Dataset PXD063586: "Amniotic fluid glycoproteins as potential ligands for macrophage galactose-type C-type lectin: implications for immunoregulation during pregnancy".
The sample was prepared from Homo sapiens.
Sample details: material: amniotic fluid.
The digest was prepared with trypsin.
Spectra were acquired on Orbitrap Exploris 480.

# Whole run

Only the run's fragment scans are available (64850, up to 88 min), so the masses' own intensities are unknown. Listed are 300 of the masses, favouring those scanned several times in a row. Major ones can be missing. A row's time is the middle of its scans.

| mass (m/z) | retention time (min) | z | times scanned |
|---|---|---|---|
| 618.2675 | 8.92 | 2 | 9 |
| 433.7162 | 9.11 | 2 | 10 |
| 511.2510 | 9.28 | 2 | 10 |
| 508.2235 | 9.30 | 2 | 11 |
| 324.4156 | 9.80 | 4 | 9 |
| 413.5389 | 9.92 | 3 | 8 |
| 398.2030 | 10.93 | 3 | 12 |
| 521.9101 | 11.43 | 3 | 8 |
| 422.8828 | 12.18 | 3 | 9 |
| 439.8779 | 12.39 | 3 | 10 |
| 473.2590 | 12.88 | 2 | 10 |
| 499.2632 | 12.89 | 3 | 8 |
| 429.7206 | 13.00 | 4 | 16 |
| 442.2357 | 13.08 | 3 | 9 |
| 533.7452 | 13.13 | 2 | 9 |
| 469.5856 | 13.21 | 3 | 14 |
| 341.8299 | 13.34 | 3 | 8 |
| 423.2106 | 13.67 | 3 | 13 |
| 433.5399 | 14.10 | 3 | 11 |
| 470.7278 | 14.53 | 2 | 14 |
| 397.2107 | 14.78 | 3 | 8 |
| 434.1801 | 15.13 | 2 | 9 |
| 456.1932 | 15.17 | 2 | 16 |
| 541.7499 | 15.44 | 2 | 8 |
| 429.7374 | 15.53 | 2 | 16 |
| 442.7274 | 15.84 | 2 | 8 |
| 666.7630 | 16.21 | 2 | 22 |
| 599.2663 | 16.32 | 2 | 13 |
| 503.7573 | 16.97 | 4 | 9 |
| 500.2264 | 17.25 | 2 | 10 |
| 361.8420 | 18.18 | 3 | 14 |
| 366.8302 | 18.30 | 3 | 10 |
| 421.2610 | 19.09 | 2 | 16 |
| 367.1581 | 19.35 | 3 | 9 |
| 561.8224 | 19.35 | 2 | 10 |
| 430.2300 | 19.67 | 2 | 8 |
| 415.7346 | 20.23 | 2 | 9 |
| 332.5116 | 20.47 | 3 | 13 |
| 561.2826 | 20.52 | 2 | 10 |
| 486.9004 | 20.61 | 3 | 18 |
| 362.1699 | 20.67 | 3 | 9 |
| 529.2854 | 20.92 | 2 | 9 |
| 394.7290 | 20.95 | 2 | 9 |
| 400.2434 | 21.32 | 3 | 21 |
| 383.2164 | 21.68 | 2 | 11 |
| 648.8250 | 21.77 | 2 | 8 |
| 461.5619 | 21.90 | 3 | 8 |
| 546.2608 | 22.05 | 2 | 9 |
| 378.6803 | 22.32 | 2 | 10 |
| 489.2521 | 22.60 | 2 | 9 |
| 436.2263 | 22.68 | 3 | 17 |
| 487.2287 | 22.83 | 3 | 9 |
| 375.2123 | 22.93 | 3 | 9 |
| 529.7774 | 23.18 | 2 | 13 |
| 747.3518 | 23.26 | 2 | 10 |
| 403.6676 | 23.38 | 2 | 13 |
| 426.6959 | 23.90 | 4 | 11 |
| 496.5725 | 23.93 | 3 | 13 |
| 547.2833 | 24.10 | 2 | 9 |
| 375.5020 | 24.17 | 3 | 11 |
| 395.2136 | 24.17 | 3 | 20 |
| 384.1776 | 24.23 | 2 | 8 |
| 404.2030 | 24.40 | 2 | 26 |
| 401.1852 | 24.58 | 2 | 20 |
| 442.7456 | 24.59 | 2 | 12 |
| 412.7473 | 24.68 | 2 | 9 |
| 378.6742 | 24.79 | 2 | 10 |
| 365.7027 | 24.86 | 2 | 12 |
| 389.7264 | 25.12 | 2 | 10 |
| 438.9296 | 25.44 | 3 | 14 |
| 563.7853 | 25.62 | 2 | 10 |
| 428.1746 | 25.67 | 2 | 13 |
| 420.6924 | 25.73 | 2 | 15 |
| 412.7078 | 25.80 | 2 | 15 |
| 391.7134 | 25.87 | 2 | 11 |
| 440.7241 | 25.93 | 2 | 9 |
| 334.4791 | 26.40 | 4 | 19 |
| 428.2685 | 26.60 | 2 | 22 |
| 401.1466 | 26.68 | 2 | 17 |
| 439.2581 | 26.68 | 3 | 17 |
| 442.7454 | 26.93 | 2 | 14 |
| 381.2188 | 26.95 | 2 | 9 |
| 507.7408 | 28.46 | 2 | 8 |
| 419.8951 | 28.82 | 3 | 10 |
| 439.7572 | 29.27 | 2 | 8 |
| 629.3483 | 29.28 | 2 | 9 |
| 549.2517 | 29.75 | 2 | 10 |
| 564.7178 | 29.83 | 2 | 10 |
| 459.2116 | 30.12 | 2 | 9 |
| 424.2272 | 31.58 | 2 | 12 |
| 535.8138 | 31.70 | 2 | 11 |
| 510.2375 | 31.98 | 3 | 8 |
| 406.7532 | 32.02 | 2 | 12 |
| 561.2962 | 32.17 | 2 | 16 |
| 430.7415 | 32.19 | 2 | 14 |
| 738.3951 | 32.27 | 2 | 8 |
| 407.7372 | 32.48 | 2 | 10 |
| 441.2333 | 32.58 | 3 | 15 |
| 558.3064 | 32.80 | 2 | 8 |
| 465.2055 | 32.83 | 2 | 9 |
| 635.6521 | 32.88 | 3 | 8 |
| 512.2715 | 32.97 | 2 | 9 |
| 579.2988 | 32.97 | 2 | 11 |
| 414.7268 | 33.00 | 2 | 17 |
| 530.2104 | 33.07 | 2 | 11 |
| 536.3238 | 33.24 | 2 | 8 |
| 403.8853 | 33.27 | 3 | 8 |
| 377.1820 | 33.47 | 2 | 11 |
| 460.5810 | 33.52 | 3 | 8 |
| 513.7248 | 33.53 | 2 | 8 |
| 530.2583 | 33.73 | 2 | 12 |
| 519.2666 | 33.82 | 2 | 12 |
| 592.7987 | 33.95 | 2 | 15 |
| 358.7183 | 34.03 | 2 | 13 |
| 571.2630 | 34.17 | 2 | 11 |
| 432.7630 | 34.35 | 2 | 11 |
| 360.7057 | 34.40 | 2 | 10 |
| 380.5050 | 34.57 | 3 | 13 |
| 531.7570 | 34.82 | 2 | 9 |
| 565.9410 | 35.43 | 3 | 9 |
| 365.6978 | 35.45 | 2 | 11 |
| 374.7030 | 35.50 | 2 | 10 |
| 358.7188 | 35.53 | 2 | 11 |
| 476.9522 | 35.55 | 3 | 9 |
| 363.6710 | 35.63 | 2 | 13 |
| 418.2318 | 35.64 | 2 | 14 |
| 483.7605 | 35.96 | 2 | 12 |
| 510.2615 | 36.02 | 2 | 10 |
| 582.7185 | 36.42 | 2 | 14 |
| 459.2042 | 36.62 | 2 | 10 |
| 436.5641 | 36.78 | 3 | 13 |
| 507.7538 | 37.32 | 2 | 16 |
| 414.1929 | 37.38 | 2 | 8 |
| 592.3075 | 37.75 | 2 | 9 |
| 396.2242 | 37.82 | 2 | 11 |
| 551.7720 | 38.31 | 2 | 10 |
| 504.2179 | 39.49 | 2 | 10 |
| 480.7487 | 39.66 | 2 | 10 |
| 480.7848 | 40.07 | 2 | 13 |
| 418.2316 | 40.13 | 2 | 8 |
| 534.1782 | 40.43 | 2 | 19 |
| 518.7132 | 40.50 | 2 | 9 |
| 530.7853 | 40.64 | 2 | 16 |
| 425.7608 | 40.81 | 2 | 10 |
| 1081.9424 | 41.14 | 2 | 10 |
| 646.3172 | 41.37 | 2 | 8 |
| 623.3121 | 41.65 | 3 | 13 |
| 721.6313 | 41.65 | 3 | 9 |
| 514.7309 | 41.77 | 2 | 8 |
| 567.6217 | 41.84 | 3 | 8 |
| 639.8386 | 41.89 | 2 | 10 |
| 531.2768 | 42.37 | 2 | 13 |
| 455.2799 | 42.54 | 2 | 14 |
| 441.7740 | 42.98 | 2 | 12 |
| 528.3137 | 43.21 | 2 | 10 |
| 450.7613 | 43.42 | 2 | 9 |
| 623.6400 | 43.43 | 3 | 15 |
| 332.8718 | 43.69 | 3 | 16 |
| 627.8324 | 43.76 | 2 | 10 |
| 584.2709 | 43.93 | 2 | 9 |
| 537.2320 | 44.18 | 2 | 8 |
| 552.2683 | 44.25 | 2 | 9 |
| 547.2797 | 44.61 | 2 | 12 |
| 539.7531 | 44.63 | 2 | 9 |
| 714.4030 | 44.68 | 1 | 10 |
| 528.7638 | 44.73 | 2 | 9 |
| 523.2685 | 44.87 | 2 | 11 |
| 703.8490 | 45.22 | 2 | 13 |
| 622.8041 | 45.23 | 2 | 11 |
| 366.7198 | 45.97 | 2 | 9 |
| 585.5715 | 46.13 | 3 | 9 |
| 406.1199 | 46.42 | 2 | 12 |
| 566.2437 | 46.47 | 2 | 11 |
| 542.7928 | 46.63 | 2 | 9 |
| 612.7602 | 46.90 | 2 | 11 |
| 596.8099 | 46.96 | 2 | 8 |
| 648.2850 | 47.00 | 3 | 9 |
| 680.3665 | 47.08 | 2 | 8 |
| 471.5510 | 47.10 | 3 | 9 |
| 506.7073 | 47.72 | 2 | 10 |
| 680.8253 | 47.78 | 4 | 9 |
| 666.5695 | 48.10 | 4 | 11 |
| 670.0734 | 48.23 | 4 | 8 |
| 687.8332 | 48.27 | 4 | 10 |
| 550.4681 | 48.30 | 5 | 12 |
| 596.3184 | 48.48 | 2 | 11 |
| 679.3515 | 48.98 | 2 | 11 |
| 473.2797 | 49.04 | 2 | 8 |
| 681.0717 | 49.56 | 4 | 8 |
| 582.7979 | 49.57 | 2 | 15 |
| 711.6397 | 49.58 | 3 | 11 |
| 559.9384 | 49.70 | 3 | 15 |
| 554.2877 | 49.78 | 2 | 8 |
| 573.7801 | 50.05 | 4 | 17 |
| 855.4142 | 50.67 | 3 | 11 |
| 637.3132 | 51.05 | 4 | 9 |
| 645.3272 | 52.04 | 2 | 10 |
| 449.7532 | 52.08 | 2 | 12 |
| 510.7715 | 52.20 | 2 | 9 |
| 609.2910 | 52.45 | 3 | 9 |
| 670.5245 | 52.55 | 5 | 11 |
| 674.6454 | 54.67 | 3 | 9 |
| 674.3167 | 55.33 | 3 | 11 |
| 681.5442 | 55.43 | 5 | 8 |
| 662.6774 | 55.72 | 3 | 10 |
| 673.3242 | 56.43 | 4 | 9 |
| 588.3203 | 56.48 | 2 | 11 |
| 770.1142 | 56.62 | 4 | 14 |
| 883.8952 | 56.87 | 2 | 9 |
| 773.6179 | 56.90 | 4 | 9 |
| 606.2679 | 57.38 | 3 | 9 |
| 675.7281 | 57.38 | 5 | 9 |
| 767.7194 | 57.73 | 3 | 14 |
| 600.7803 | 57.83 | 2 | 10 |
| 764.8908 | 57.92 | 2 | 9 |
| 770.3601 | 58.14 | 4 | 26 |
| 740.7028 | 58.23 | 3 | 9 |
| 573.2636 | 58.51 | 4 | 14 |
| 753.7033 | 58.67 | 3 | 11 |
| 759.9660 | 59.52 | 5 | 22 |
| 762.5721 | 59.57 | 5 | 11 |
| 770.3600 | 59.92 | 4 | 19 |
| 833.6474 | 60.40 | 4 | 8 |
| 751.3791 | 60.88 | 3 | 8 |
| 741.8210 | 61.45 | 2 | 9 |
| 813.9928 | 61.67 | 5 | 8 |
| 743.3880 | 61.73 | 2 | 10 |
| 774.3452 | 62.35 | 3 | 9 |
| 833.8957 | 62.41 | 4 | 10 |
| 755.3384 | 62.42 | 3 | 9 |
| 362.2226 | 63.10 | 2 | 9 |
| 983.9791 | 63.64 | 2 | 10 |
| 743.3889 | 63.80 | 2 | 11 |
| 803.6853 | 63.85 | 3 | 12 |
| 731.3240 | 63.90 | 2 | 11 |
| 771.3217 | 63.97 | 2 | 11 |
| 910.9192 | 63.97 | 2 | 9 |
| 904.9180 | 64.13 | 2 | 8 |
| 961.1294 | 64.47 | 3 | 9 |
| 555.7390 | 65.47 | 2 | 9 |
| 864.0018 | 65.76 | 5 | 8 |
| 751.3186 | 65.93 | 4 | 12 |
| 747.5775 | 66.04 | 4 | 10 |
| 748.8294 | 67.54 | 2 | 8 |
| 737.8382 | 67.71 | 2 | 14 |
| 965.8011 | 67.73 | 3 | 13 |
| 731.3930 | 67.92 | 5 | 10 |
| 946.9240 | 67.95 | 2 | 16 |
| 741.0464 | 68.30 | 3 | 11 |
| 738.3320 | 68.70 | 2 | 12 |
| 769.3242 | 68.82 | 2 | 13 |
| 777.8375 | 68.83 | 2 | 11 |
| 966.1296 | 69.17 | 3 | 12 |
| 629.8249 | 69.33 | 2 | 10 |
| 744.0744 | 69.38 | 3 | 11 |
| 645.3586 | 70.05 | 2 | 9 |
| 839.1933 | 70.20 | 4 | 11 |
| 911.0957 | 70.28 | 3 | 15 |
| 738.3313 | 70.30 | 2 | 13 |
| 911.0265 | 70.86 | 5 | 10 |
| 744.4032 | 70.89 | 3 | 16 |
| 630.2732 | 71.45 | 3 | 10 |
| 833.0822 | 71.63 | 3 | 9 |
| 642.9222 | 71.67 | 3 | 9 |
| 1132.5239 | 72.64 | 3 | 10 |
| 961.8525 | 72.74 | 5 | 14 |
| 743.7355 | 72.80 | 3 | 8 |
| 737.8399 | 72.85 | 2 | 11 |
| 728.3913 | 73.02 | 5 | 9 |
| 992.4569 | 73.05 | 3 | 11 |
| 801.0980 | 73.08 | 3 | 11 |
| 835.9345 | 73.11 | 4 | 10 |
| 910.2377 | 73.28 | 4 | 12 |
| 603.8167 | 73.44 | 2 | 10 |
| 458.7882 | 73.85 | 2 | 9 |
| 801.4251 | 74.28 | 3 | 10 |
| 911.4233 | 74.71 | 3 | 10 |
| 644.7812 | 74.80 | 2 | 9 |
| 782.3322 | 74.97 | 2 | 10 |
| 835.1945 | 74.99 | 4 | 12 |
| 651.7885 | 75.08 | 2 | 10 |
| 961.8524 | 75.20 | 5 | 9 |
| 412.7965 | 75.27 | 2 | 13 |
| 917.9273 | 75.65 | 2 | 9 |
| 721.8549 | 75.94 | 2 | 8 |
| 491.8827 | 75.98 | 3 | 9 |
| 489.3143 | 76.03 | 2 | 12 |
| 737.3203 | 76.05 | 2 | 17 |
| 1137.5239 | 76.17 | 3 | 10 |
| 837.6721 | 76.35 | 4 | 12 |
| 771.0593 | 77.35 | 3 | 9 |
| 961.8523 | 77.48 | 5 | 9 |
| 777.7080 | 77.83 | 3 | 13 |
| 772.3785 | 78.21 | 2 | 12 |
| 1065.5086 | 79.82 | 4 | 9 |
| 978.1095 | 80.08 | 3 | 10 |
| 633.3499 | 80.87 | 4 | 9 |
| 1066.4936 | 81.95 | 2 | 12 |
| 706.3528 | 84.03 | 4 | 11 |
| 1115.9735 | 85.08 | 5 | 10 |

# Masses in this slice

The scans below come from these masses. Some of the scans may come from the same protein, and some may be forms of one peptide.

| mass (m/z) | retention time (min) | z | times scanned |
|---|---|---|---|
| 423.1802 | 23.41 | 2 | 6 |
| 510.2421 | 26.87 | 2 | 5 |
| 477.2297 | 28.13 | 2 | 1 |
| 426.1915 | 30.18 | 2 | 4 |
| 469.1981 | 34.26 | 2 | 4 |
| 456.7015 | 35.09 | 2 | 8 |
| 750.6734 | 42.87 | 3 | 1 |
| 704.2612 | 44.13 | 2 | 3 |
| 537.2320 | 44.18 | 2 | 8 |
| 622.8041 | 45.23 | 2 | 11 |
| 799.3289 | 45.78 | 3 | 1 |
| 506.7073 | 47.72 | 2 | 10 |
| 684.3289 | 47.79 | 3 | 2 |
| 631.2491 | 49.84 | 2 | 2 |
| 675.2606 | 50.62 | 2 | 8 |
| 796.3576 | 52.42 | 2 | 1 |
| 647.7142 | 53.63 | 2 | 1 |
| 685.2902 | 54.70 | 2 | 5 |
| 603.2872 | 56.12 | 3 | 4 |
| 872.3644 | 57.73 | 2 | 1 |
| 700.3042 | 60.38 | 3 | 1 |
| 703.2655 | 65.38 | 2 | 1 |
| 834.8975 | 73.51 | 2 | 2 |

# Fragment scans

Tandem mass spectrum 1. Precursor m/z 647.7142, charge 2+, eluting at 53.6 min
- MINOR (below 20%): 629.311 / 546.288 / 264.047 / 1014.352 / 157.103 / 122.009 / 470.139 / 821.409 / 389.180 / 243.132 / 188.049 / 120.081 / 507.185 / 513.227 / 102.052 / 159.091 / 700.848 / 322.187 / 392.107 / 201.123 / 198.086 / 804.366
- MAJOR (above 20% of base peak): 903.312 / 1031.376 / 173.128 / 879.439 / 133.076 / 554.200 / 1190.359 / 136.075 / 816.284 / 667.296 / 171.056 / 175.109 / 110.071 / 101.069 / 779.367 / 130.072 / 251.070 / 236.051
Possible identities:
#1 NC(+45.99)QSC(+45.99)LC(+45.99)TER (prob. 99%)
Assigned peaks:
- y4, 554.200
- y5 +L, 667.296
- y6 +C(+45.99), 816.284
- y7 +S, 903.312
- y8 +Q, 1031.376
- b2 +NC(+45.99), 264.047
- b3 +Q, 392.107
- y8-NH3, 1014.352
- y8-H2O^2, 507.185
- a2, 236.051
- imm. Q, 101.069

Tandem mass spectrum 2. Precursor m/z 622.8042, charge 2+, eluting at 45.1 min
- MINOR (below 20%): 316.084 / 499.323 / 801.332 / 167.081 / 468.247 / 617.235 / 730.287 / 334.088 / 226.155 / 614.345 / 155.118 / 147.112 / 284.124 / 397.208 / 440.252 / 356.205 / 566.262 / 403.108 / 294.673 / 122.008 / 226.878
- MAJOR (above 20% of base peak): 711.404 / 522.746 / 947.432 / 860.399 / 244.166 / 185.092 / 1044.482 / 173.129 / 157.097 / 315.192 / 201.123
Possible identities:
#1 LSPSC(+45.99)PDALAPK (prob. 99%)
Assigned peaks:
- y1 +K, 147.112
- y2 +P, 244.166
- y5 +ALA, 499.323
- y6 +D, 614.345
- y7 +P, 711.404
- y7^2, 356.205
- y8 +C(+45.99), 860.399
- y9 +S, 947.432
- y10 +P, 1044.482
- y10^2, 522.746
- y11^2 +S, 566.262
- b2 +LS, 201.123
- y2-H2O, 226.155
- a2, 173.129
- int. SP-CO, 157.097
- int. SP-H2O, 167.081
- int. SP, 185.092
- int. PDA, 284.124
- int. PSC(+45.99), 334.088
- int. PDAL, 397.208
- int. PDALA, 468.247

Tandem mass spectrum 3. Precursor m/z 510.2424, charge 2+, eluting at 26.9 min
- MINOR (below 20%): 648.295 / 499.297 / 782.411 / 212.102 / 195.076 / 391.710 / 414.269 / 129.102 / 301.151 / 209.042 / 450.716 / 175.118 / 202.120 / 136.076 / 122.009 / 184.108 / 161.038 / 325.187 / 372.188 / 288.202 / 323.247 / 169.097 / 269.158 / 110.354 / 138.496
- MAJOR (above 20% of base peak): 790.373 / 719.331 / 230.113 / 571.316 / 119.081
Possible identities:
#1 TQAAC(+45.99)PNIR (prob. 99%)
Assigned peaks:
- y1 +R, 175.118
- y2 +I, 288.202
- y4 +PN, 499.297
- y5 +C(+45.99), 648.295
- y6 +A, 719.331
- y7 +A, 790.373
- b2 +TQ, 230.113
- b3 +A, 301.151
- b4 +A, 372.188
- b2-H2O, 212.102
- a2, 202.120
- int. PNI, 325.187

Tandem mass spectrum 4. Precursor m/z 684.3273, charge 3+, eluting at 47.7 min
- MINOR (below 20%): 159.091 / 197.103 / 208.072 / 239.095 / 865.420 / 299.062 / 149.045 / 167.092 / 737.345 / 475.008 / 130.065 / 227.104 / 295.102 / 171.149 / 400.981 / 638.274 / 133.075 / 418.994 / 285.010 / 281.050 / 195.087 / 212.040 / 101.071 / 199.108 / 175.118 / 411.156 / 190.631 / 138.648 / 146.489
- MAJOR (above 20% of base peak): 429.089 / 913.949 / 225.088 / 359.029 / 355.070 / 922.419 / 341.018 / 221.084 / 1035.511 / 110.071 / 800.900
Possible identities:
#1 SHPEVSIEHLGQVVQC(+45.99)SR (prob. 90%)
Assigned peaks:
- y1 +R, 175.118
- y3 +C(+45.99)S, 411.156
- y5 +VQ, 638.274
- y6 +V, 737.345
- y8 +GQ, 922.419
- y9 +L, 1035.511
- y14^2, 800.900
- y15^2 +E, 865.420
- y16^2 +P, 913.949
- a2, 197.103
- imm. Q, 101.071
- imm. H, 110.071

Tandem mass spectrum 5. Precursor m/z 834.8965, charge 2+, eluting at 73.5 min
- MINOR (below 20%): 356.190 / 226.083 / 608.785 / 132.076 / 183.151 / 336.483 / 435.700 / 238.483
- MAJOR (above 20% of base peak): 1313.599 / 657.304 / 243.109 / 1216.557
Possible identities:
#1 NQLPPIC(+45.99)YNYEIR (prob. 90%)
Assigned peaks:
- y9, 1216.557
- y9^2, 608.785
- y10 +P, 1313.599
- y10^2, 657.304
- b2 +NQ, 243.109
- b3 +L, 356.190
- b2-NH3, 226.083

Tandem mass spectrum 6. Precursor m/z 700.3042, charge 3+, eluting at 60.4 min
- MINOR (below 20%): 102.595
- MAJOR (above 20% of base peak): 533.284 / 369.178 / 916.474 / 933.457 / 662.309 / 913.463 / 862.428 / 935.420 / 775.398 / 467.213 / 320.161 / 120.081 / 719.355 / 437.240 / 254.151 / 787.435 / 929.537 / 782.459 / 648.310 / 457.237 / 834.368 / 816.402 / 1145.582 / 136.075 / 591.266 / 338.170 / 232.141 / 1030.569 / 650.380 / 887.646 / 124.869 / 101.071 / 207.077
Possible identities:
#1 YAQHWC(+45.99)SQLTDADGPFGR selected as M+1 (prob. 90%)
Assigned peaks:
- y2 +GR, 232.141
- y5 +GPF, 533.284
- y6 +D, 648.310
- y7 +A, 719.355
- y8 +D, 834.368
- y9 +T, 935.420
- imm. Q, 101.071
- imm. F, 120.081
- imm. Y, 136.075

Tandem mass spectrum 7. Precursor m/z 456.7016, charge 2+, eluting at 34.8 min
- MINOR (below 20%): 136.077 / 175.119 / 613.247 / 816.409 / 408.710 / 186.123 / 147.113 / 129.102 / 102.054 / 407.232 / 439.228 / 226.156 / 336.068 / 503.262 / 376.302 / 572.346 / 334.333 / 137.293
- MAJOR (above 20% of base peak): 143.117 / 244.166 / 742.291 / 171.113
Possible identities:
#1 GLEGC(+45.99)YPK (prob. 99%)
Assigned peaks:
- y1 +K, 147.113
- y2 +P, 244.166
- y3 +Y, 407.232
- y5 +GC(+45.99), 613.247
- y6 +E, 742.291
- b2 +GL, 171.113
- y1-H2O, 129.102
- y2-H2O, 226.156
- a2, 143.117
- int. EGC(+45.99), 336.068
- imm. E, 102.054
- imm. Y, 136.077

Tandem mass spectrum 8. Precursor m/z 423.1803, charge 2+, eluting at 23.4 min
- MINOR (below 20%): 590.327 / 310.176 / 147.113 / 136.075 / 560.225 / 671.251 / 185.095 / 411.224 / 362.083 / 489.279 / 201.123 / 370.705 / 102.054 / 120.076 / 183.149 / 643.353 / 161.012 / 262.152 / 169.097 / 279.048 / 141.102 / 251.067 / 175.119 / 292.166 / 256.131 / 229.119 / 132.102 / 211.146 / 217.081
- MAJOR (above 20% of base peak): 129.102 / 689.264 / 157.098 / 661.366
Possible identities:
#1 GVEC(+45.99)TYK (prob. 99%)
Assigned peaks:
- y1 +K, 147.113
- y2 +Y, 310.176
- y3 +T, 411.224
- y4 +C(+45.99), 560.225
- y5 +E, 689.264
- b2 +GV, 157.098
- y2-H2O, 292.166
- y5-H2O, 671.251
- a2, 129.102
- int. VE-CO, 201.123
- int. VE, 229.119
- int. EC(+45.99), 279.048
- imm. E, 102.054
- imm. Y, 136.075

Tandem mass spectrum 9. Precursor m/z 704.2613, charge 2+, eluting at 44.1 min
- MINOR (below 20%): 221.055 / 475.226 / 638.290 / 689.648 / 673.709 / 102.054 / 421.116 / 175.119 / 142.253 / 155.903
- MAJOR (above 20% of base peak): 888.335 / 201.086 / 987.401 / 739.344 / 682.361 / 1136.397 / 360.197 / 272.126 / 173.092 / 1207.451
Possible identities:
#1 AEAC(+45.99)VC(+45.99)TYN(+0.98)GQR (prob. 98%)
Assigned peaks:
- y1 +R, 175.119
- y3 +GQ, 360.197
- y4 +N(+0.98), 475.226
- y5 +Y, 638.290
- y6 +T, 739.344
- y7 +C(+45.99), 888.335
- y8 +V, 987.401
- y9 +C(+45.99), 1136.397
- b2 +AE, 201.086
- b3 +A, 272.126
- b4 +C(+45.99), 421.116
- a2, 173.092
- imm. E, 102.054

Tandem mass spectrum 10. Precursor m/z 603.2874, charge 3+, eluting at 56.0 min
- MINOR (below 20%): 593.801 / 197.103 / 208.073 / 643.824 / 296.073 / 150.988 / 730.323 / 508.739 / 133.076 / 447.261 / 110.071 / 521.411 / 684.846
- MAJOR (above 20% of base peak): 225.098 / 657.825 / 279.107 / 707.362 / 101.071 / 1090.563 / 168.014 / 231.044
Possible identities:
#1 SHPEVSIEHLGQVVQC(+45.99) (prob. 90%)
Assigned peaks:
- y1 +C(+45.99), 168.014
- y2 +Q, 296.073
- b2 +SH, 225.098
- b9^2, 508.739
- b11^2 +LG, 593.801
- b12^2 +Q, 657.825
- b13^2 +V, 707.362
- a2, 197.103
- imm. Q, 101.071
- imm. H, 110.071

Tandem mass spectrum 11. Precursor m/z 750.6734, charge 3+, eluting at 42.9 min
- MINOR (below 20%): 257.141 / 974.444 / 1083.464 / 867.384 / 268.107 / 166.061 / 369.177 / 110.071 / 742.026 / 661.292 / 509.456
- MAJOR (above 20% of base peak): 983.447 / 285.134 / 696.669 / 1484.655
Possible identities:
#1 FHPGDVIYHTTDGTGGC(+45.99)ISAR (prob. 90%)
Assigned peaks:
- y9, 867.384
- y11 +TD, 1083.464
- y13^2 +HT, 661.292
- y14 +Y, 1484.655
- y19^2, 983.447
- b2 +FH, 285.134
- y19-H2O^2, 974.444
- a2, 257.141
- int. PGDV, 369.177
- imm. H, 110.071

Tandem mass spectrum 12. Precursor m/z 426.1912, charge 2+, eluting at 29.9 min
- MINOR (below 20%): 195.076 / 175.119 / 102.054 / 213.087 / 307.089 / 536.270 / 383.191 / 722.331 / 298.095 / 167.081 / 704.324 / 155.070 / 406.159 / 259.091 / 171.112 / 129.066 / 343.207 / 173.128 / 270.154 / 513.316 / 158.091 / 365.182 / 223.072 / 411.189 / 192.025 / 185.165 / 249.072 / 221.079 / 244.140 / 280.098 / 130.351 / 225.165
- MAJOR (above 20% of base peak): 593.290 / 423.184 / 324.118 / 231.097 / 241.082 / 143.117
Possible identities:
#1 EEGLVC(+45.99)R (prob. 99%)
Assigned peaks:
- y1 +R, 175.119
- y2 +C(+45.99), 324.118
- y3 +V, 423.184
- y4 +L, 536.270
- y5 +G, 593.290
- y6 +E, 722.331
- b2 +EE, 259.091
- y1-NH3, 158.091
- y2-NH3, 307.089
- y3-NH3, 406.159
- y6-H2O, 704.324
- b2-H2O, 241.082
- b4-H2O, 411.189
- a1, 102.054
- a2, 231.097
- int. GL-CO, 143.117
- int. GL, 171.112
- int. VC(+45.99)-CO, 221.079
- int. VC(+45.99), 249.072

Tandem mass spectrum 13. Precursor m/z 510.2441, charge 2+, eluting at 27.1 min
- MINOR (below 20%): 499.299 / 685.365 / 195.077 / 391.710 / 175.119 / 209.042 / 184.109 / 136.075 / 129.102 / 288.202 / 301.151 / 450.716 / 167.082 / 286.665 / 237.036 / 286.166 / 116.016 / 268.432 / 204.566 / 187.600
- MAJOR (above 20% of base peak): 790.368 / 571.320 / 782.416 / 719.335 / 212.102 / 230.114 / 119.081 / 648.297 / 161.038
Same precursor as scan 3 and at about the same time. Shared peaks include that scan's b2, b3, y1, y2, y4, y5, y6 and y7.
Possible identities:
#1 TQAAC(+45.99)PNIR (prob. 99%)
Assigned peaks:
- y1 +R, 175.119
- y2 +I, 288.202
- y4 +PN, 499.299
- y5 +C(+45.99), 648.297
- y6 +A, 719.335
- y7 +A, 790.368
- b2 +TQ, 230.114
- b3 +A, 301.151
- b2-H2O, 212.102

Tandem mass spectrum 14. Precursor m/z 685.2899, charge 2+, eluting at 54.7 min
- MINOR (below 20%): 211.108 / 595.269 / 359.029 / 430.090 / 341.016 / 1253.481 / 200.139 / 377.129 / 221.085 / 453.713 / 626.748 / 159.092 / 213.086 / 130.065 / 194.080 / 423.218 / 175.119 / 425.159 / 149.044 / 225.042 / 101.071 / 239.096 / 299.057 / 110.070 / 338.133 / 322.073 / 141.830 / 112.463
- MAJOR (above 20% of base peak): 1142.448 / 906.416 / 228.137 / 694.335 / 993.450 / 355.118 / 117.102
Possible identities:
#1 VQC(+45.99)SPDVGLTC(+45.99)R (prob. 99%)
Assigned peaks:
- y1 +R, 175.119
- y3 +TC(+45.99), 425.159
- y5 +GL, 595.269
- y6 +V, 694.335
- y8 +PD, 906.416
- y8^2, 453.713
- y9 +S, 993.450
- y10 +C(+45.99), 1142.448
- b2 +VQ, 228.137
- b3 +C(+45.99), 377.129
- y11-NH3, 1253.481
- y11-H2O^2, 626.748
- b2-NH3, 211.108
- a2, 200.139
- int. PD, 213.086
- imm. Q, 101.071

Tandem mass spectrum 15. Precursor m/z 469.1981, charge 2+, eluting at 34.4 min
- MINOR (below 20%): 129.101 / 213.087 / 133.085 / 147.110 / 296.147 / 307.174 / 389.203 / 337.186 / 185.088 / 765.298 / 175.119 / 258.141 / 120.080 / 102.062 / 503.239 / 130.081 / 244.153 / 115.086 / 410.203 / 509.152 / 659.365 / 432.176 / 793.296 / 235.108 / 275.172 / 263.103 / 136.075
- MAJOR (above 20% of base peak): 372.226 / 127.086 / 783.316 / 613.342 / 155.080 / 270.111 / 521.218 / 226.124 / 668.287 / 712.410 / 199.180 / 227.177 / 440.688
Possible identities:
#1 GPDFC(+45.99)PQK (prob. 99%)
Assigned peaks:
- y2 +QK, 275.172
- y3 +P, 372.226
- y4 +C(+45.99), 521.218
- y5 +F, 668.287
- y6 +D, 783.316
- y7^2 +P, 440.688
- b2 +GP, 155.080
- b3 +D, 270.111
- y1-H2O, 129.101
- y2-NH3, 258.141
- y6-H2O, 765.298
- y7-NH3^2, 432.176
- a2, 127.086
- int. PD, 213.087
- int. DF-CO, 235.108
- int. DF, 263.103
- int. PDFC(+45.99), 509.152
- imm. F, 120.080

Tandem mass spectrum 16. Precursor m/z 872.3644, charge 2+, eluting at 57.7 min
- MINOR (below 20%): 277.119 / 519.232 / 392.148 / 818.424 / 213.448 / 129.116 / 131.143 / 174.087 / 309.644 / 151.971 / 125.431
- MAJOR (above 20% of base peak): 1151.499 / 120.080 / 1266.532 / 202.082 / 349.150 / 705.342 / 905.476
Possible identities:
#1 NSFEDPC(+45.99)SLSVENEK (prob. 99%)
Assigned peaks:
- y4, 519.232
- y6 +SV, 705.342
- y7 +L, 818.424
- y10 +PC(+45.99)S, 1151.499
- y11 +D, 1266.532
- b2 +NS, 202.082
- b3 +F, 349.150
- a2, 174.087
- int. FE, 277.119
- imm. F, 120.080

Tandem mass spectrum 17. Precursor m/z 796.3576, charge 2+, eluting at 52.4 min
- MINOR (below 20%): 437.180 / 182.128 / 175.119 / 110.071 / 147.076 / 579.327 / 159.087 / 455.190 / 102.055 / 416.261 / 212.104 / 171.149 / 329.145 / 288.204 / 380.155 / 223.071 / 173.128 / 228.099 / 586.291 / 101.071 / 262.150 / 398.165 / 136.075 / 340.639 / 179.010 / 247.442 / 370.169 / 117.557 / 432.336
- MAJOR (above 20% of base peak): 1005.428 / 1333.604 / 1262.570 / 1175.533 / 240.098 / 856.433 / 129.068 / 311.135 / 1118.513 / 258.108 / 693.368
Possible identities:
#1 EQASGLC(+45.99)YNYQIR selected as M+1 (prob. 99%)
Assigned peaks:
- y1 +R, 175.119
- y2 +I, 288.204
- y3 +Q, 416.261
- y4 +Y, 579.327
- y5 +N, 693.368
- y6 +Y, 856.433
- y7 +C(+45.99), 1005.428
- y8 +L, 1118.513
- y9 +G, 1175.533
- y10 +S, 1262.570
- y11 +A, 1333.604
- b2 +EQ, 258.108
- b3 +A, 329.145
- b2-H2O, 240.098
- b3-H2O, 311.135
- b4-H2O, 398.165
- b5-H2O, 455.190
- a1, 102.055
- imm. Q, 101.071
- imm. Y, 136.075

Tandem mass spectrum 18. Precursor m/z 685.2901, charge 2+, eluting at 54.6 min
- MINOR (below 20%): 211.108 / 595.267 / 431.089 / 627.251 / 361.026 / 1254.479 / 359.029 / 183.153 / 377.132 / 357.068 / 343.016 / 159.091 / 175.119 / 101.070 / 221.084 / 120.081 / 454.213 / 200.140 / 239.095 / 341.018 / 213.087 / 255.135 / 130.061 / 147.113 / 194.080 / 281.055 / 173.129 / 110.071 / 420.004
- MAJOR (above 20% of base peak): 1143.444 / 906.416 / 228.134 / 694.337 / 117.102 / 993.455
The same precursor as scan 14 and at about the same time. Recurring here: scan 14's b2, b3, y1, y5, y6, y8 and y9.
Possible identities:
#1 VQC(+45.99)SPDVGLTC(+45.99)R (prob. 99%)
Assigned peaks:
- y1 +R, 175.119
- y5, 595.267
- y6 +V, 694.337
- y8 +PD, 906.416
- y9 +S, 993.455
- b2 +VQ, 228.134
- b3 +C(+45.99), 377.132
- b2-NH3, 211.108
- a2, 200.140
- int. PD, 213.087
- imm. Q, 101.070

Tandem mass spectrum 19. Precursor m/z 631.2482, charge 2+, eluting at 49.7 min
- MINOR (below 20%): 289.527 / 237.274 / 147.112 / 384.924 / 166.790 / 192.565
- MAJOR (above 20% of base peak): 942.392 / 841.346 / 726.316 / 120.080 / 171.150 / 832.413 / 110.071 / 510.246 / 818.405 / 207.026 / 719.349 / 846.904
Possible identities:
#1 C(+45.99)GLTDSETC(+45.99)LK (prob. 99%)
Assigned peaks:
- y1 +K, 147.112
- y4 +TC(+45.99)L, 510.246
- y6 +SE, 726.316
- y7 +D, 841.346
- y8 +T, 942.392
- b2 +C(+45.99)G, 207.026

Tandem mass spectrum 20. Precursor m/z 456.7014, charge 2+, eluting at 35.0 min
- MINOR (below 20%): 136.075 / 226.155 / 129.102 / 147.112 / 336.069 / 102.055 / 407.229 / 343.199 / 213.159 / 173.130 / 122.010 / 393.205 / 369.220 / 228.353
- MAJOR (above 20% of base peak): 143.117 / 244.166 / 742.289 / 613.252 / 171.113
Same precursor as scan 7 and at about the same time. Shared peaks include that scan's b2, y1, y2, y3, y5 and y6.
Possible identities:
#1 GLEGC(+45.99)YPK (prob. 99%)
Assigned peaks:
- y1 +K, 147.112
- y2 +P, 244.166
- y3 +Y, 407.229
- y5 +GC(+45.99), 613.252
- y6 +E, 742.289
- b2 +GL, 171.113
- y1-H2O, 129.102
- y2-H2O, 226.155
- a2, 143.117
- int. EGC(+45.99), 336.069
- imm. E, 102.055
- imm. Y, 136.075

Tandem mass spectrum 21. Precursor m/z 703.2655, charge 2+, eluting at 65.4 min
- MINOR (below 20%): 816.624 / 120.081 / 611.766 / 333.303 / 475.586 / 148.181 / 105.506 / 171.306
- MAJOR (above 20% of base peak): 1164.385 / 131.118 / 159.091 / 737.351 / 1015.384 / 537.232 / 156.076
Possible identities:
#1 IQC(+45.99)C(+45.99)ETVNVC(+45.99)R (prob. 90%)
Assigned peaks:
- y4, 537.232
- y6 +TV, 737.351
- y8 +C(+45.99)E, 1015.384
- y9 +C(+45.99), 1164.385

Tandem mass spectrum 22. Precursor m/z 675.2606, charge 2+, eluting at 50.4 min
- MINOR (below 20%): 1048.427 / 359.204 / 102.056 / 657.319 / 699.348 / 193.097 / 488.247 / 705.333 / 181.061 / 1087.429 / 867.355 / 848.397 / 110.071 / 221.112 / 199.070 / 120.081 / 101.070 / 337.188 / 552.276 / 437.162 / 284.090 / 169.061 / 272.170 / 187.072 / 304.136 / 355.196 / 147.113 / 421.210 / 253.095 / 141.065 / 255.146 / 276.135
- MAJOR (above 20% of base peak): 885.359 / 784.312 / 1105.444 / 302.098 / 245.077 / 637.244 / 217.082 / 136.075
Possible identities:
#1 DEGYTFC(+45.99)ESPR (prob. 99%)
Assigned peaks:
- y2 +PR, 272.170
- y3 +S, 359.204
- y4 +E, 488.247
- y5 +C(+45.99), 637.244
- y6 +F, 784.312
- y7 +T, 885.359
- y8 +Y, 1048.427
- y9 +G, 1105.444
- b2 +DE, 245.077
- b3 +G, 302.098
- y2-NH3, 255.146
- y7-H2O, 867.355
- y9-H2O, 1087.429
- b3-H2O, 284.090
- a2, 217.082
- int. EG-H2O, 169.061
- int. EG, 187.072
- imm. E, 102.056
- imm. F, 120.081
- imm. Y, 136.075

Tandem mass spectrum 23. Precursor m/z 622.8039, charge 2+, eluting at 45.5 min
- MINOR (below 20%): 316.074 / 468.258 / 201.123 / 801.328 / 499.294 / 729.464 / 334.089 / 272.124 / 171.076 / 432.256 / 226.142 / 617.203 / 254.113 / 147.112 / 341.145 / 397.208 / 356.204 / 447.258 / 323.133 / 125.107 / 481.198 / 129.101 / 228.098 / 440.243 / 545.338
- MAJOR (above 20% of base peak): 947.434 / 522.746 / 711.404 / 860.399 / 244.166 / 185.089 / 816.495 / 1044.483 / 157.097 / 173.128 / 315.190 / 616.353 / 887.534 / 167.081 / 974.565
The same precursor as scan 2 and at about the same time. Recurring here: scan 2's y1, y2, y7, y7^2, y8, y9, y10 and y10^2.
Possible identities:
#1 LSPSC(+45.99)PDALAPK (prob. 99%)
Assigned peaks:
- y1 +K, 147.112
- y2 +P, 244.166
- y7, 711.404
- y7^2, 356.204
- y8 +C(+45.99), 860.399
- y9 +S, 947.434
- y10 +P, 1044.483
- y10^2, 522.746
- b2 +LS, 201.123
- y1-H2O, 129.101
- a2, 173.128
- int. SPS-H2O, 254.113
- int. SPS, 272.124
- int. PSC(+45.99), 334.089
- int. PDAL, 397.208
- int. PSC(+45.99)PDA, 617.203

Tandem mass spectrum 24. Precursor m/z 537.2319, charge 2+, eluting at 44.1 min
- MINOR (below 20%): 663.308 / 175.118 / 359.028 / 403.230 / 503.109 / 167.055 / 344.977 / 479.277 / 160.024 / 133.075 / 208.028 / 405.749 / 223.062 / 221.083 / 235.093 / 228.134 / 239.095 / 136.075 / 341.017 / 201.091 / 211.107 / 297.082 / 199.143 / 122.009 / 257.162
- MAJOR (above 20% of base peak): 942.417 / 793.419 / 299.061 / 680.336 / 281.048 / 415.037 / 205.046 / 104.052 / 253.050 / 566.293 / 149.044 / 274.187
Possible identities:
#1 MC(+45.99)LNYEVR (prob. 99%)
Assigned peaks:
- y1 +R, 175.118
- y2 +V, 274.187
- y3 +E, 403.230
- y4 +Y, 566.293
- y5 +N, 680.336
- y6 +L, 793.419
- y7 +C(+45.99), 942.417
- y2-NH3, 257.162
- y5-NH3, 663.308
- a2, 253.050
- int. LN, 228.134
- imm. M, 104.052
- imm. Y, 136.075

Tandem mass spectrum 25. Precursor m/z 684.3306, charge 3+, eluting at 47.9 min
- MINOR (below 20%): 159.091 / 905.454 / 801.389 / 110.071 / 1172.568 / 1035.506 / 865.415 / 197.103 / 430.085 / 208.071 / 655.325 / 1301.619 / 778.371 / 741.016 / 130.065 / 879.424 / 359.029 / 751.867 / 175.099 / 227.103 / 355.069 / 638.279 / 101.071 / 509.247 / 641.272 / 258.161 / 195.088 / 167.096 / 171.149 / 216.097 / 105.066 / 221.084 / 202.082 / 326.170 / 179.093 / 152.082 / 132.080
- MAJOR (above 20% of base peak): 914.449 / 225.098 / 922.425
The same precursor as scan 4 and at about the same time. Shared peaks include scan 4's y5, y8 and y9.
Possible identities:
#1 SHPEVSIEHLGQVVQC(+45.99)SR (prob. 90%)
Assigned peaks:
- y5, 638.279
- y7 +QV, 865.415
- y8 +G, 922.425
- y9 +L, 1035.506
- y10 +H, 1172.568
- y11 +E, 1301.619
- y17^3, 655.325
- b2 +SH, 225.098
- b8, 879.424
- y9-H2O^2, 509.247
- a2, 197.103
- int. PEV, 326.170
- imm. Q, 101.071
- imm. H, 110.071

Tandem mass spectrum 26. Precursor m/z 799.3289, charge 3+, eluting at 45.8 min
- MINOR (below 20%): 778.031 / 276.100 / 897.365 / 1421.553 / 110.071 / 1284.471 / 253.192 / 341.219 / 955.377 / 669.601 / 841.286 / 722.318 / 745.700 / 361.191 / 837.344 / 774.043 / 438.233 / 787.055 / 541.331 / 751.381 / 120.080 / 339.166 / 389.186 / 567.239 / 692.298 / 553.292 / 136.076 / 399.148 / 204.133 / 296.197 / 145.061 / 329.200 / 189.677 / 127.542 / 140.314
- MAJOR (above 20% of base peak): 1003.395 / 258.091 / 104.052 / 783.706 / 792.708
Possible identities:
#1 GSMIPN(+0.98)GESVHDSGAIC(+45.99)TC(+45.99)THGK selected as M+2 (prob. 90%)
Assigned peaks:
- y2 +GK, 204.133
- y6, 692.298
- y7 +C(+45.99), 841.286
- y12, 1284.471
- y13 +H, 1421.553
- y17^2, 897.365
- y19^2 +PN(+0.98), 1003.395
- b2 +GS, 145.061
- b3 +M, 276.100
- b4 +I, 389.186
- b3-H2O, 258.091
- a4, 361.191
- int. PN(+0.98)GE, 399.148
- imm. M, 104.052
- imm. H, 110.071

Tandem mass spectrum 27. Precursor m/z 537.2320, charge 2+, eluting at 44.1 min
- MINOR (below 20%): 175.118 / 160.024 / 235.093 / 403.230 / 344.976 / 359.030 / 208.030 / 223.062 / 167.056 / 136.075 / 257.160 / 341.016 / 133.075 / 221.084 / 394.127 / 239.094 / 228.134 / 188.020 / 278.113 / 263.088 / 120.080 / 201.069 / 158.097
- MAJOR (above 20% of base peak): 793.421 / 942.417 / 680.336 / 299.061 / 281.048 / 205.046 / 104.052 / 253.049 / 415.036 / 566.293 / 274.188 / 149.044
The same precursor as scan 24 and at about the same time. The peaks in common include scan 24's y1, y2, y3, y4, y5, y6 and y7.
Possible identities:
#1 MC(+45.99)LNYEVR (prob. 99%)
Assigned peaks:
- y1 +R, 175.118
- y2 +V, 274.188
- y3 +E, 403.230
- y4 +Y, 566.293
- y5 +N, 680.336
- y6 +L, 793.421
- y7 +C(+45.99), 942.417
- b2 +MC(+45.99), 281.048
- b3 +L, 394.127
- y2-NH3, 257.160
- a2, 253.049
- int. LN, 228.134
- int. C(+45.99)L-CO, 235.093
- int. C(+45.99)L, 263.088
- int. NY, 278.113
- imm. M, 104.052
- imm. Y, 136.075

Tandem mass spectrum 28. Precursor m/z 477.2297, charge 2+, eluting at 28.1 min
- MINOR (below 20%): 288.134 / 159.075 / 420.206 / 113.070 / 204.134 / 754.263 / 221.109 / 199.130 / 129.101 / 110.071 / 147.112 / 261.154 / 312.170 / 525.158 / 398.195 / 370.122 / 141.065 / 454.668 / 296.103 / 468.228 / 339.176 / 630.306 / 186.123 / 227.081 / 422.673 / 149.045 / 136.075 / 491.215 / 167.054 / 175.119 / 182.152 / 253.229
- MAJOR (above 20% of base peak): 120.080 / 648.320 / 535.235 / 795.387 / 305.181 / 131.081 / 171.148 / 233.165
Possible identities:
#1 GTFLDDTGK (prob. 90%)
Assigned peaks:
- y1 +K, 147.112
- y2 +G, 204.134
- y3 +T, 305.181
- y4 +D, 420.206
- y5 +D, 535.235
- y6 +L, 648.320
- y7 +F, 795.387
- y7^2, 398.195
- b2 +GT, 159.075
- y1-H2O, 129.101
- y2-H2O, 186.123
- y6-H2O, 630.306
- b2-H2O, 141.065
- b3-H2O, 288.134
- a2, 131.081
- prec-H2O^2, 468.228
- int. FLDD, 491.215
- imm. F, 120.080

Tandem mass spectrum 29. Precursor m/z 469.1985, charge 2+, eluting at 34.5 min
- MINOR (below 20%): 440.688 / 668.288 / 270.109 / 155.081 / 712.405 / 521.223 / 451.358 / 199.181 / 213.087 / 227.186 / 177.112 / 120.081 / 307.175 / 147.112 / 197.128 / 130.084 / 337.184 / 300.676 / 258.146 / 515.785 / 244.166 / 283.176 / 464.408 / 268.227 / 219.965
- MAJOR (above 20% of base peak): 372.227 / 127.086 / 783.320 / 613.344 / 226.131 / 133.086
The same precursor as scan 15 and at about the same time. The peaks in common include that scan's b2, b3, y3, y4, y5, y6 and y7^2.
Possible identities:
#1 GPDFC(+45.99)PQK (prob. 99%)
Assigned peaks:
- y1 +K, 147.112
- y3 +PQ, 372.227
- y4 +C(+45.99), 521.223
- y5 +F, 668.288
- y6 +D, 783.320
- y7^2 +P, 440.688
- b2 +GP, 155.081
- b3 +D, 270.109
- y1-NH3, 130.084
- y2-NH3, 258.146
- a2, 127.086
- int. PD, 213.087
- imm. F, 120.081

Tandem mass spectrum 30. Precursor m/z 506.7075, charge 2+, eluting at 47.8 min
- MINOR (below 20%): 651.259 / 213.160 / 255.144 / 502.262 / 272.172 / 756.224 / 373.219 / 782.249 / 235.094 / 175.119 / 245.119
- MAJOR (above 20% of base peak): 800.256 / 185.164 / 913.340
Possible identities:
#1 VLC(+45.99)C(+45.99)ETPR (prob. 99%)
Assigned peaks:
- y1 +R, 175.119
- y2 +P, 272.172
- y3 +T, 373.219
- y4 +E, 502.262
- y5 +C(+45.99), 651.259
- y6 +C(+45.99), 800.256
- y7 +L, 913.340
- b2 +VL, 213.160
- y2-NH3, 255.144
- y6-H2O, 782.249
- a2, 185.164

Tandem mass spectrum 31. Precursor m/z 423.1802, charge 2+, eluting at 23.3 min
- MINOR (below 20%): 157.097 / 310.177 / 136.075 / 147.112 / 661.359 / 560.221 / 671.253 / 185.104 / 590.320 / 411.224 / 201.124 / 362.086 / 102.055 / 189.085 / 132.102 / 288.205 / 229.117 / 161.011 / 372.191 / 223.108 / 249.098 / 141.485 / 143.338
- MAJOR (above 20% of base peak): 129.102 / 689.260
The same precursor as scan 8 and at about the same time. The peaks in common include that scan's b2, y1, y2, y3, y4 and y5.
Possible identities:
#1 GVEC(+45.99)TYK (prob. 99%)
Assigned peaks:
- y1 +K, 147.112
- y2 +Y, 310.177
- y3 +T, 411.224
- y4 +C(+45.99), 560.221
- y5 +E, 689.260
- b2 +GV, 157.097
- y5-H2O, 671.253
- a2, 129.102
- int. VE-CO, 201.124
- int. VE, 229.117
- imm. E, 102.055
- imm. Y, 136.075

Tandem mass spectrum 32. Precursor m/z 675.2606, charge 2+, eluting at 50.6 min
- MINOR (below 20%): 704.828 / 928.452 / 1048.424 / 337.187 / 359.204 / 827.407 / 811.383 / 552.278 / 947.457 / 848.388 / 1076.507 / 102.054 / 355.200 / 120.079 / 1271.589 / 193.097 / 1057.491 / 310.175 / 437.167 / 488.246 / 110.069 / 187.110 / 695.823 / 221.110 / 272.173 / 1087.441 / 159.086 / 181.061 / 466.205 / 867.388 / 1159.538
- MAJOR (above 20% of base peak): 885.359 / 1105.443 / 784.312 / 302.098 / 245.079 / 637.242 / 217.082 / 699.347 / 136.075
Same precursor as scan 22 and at about the same time. The peaks in common include scan 22's y2, y3, y4, y5, y6, y7, y8 and y9.
Possible identities:
#1 DEGYTFC(+45.99)ESPR (prob. 99%)
Assigned peaks:
- y2 +PR, 272.173
- y3 +S, 359.204
- y4 +E, 488.246
- y5 +C(+45.99), 637.242
- y6 +F, 784.312
- y7 +T, 885.359
- y8 +Y, 1048.424
- y9 +G, 1105.443
- b2 +DE, 245.079
- b3 +G, 302.098
- y9-H2O, 1087.441
- a2, 217.082
- imm. E, 102.054
- imm. F, 120.079
- imm. Y, 136.075
Further peaks fit a co-eluting peptide: EGTINVHDVETQFNQYK (3+), giving y2 310.175, y4 552.278, y5 699.347, y6 827.407, y7 928.452, y8 1057.491, y10 1271.589

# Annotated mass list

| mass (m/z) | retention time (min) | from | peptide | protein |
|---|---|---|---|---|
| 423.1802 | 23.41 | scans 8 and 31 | GVEC(+45.99)TYK | MUC5AC |
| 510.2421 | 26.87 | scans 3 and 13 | TQAAC(+45.99)PNIR | MUC5AC |
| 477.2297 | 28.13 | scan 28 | GTFLDDTGK | MUC5AC |
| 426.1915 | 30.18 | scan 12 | EEGLVC(+45.99)R | MUC5AC |
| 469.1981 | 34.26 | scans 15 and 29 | GPDFC(+45.99)PQK | MUC5AC |
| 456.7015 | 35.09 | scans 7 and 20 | GLEGC(+45.99)YPK | MUC5AC (or a close relative) |
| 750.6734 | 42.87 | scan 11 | FHPGDVIYHTTDGTGGC(+45.99)ISAR | MUC5AC |
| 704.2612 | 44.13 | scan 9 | AEAC(+45.99)VC(+45.99)TYN(+0.98)GQR | MUC5AC |
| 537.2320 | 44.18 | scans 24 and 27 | MC(+45.99)LNYEVR | MUC5AC |
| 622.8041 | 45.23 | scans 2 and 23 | LSPSC(+45.99)PDALAPK | MUC5AC (or a close relative) |
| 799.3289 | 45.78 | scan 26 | GSMIPN(+0.98)GESVHDSGAIC(+45.99)TC(+45.99)THGK selected as M+2 | MUC5AC |
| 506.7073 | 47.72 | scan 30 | VLC(+45.99)C(+45.99)ETPR | MUC5AC |
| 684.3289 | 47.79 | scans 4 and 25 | SHPEVSIEHLGQVVQC(+45.99)SR | MUC5AC |
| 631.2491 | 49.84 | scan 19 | C(+45.99)GLTDSETC(+45.99)LK | MUC5AC |
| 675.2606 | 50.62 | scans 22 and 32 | DEGYTFC(+45.99)ESPR | MUC5AC |
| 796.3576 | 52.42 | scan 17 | EQASGLC(+45.99)YNYQIR selected as M+1 | MUC5AC |
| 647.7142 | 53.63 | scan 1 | NC(+45.99)QSC(+45.99)LC(+45.99)TER | MUC5AC |
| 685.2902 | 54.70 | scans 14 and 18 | VQC(+45.99)SPDVGLTC(+45.99)R | MUC5AC |
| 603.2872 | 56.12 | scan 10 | SHPEVSIEHLGQVVQC(+45.99) | MUC5AC |
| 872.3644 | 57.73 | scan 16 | NSFEDPC(+45.99)SLSVENEK | MUC5AC |
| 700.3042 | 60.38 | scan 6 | YAQHWC(+45.99)SQLTDADGPFGR selected as M+1 | MUC5AC |
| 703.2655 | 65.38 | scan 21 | IQC(+45.99)C(+45.99)ETVNVC(+45.99)R | MUC5AC |
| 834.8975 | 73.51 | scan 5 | NQLPPIC(+45.99)YNYEIR | MUC5AC |

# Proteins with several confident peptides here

- Scans 1, 2, 3, 4, 5, 6, 7, 8, 9, 10, 11, 12, 13, 14, 15, 16, 17, 18, 19, 20, 21, 22, 23, 24, 25, 26, 27, 28, 29, 30, 31 and 32: 23 peptides of Mucin-5AC (MUC5AC, P98088). These scans cover residues 330-337, 478-488, 602-643, 746-754, 767-789, 1067-1078, 1202-1209, 1255-1304, 1446-1457, 1460-1472, 1610-1620, 1655-1678, 1796-1820 and 1830-1845 of its 5654 residues. 2 of the peptides could also come from a close relative.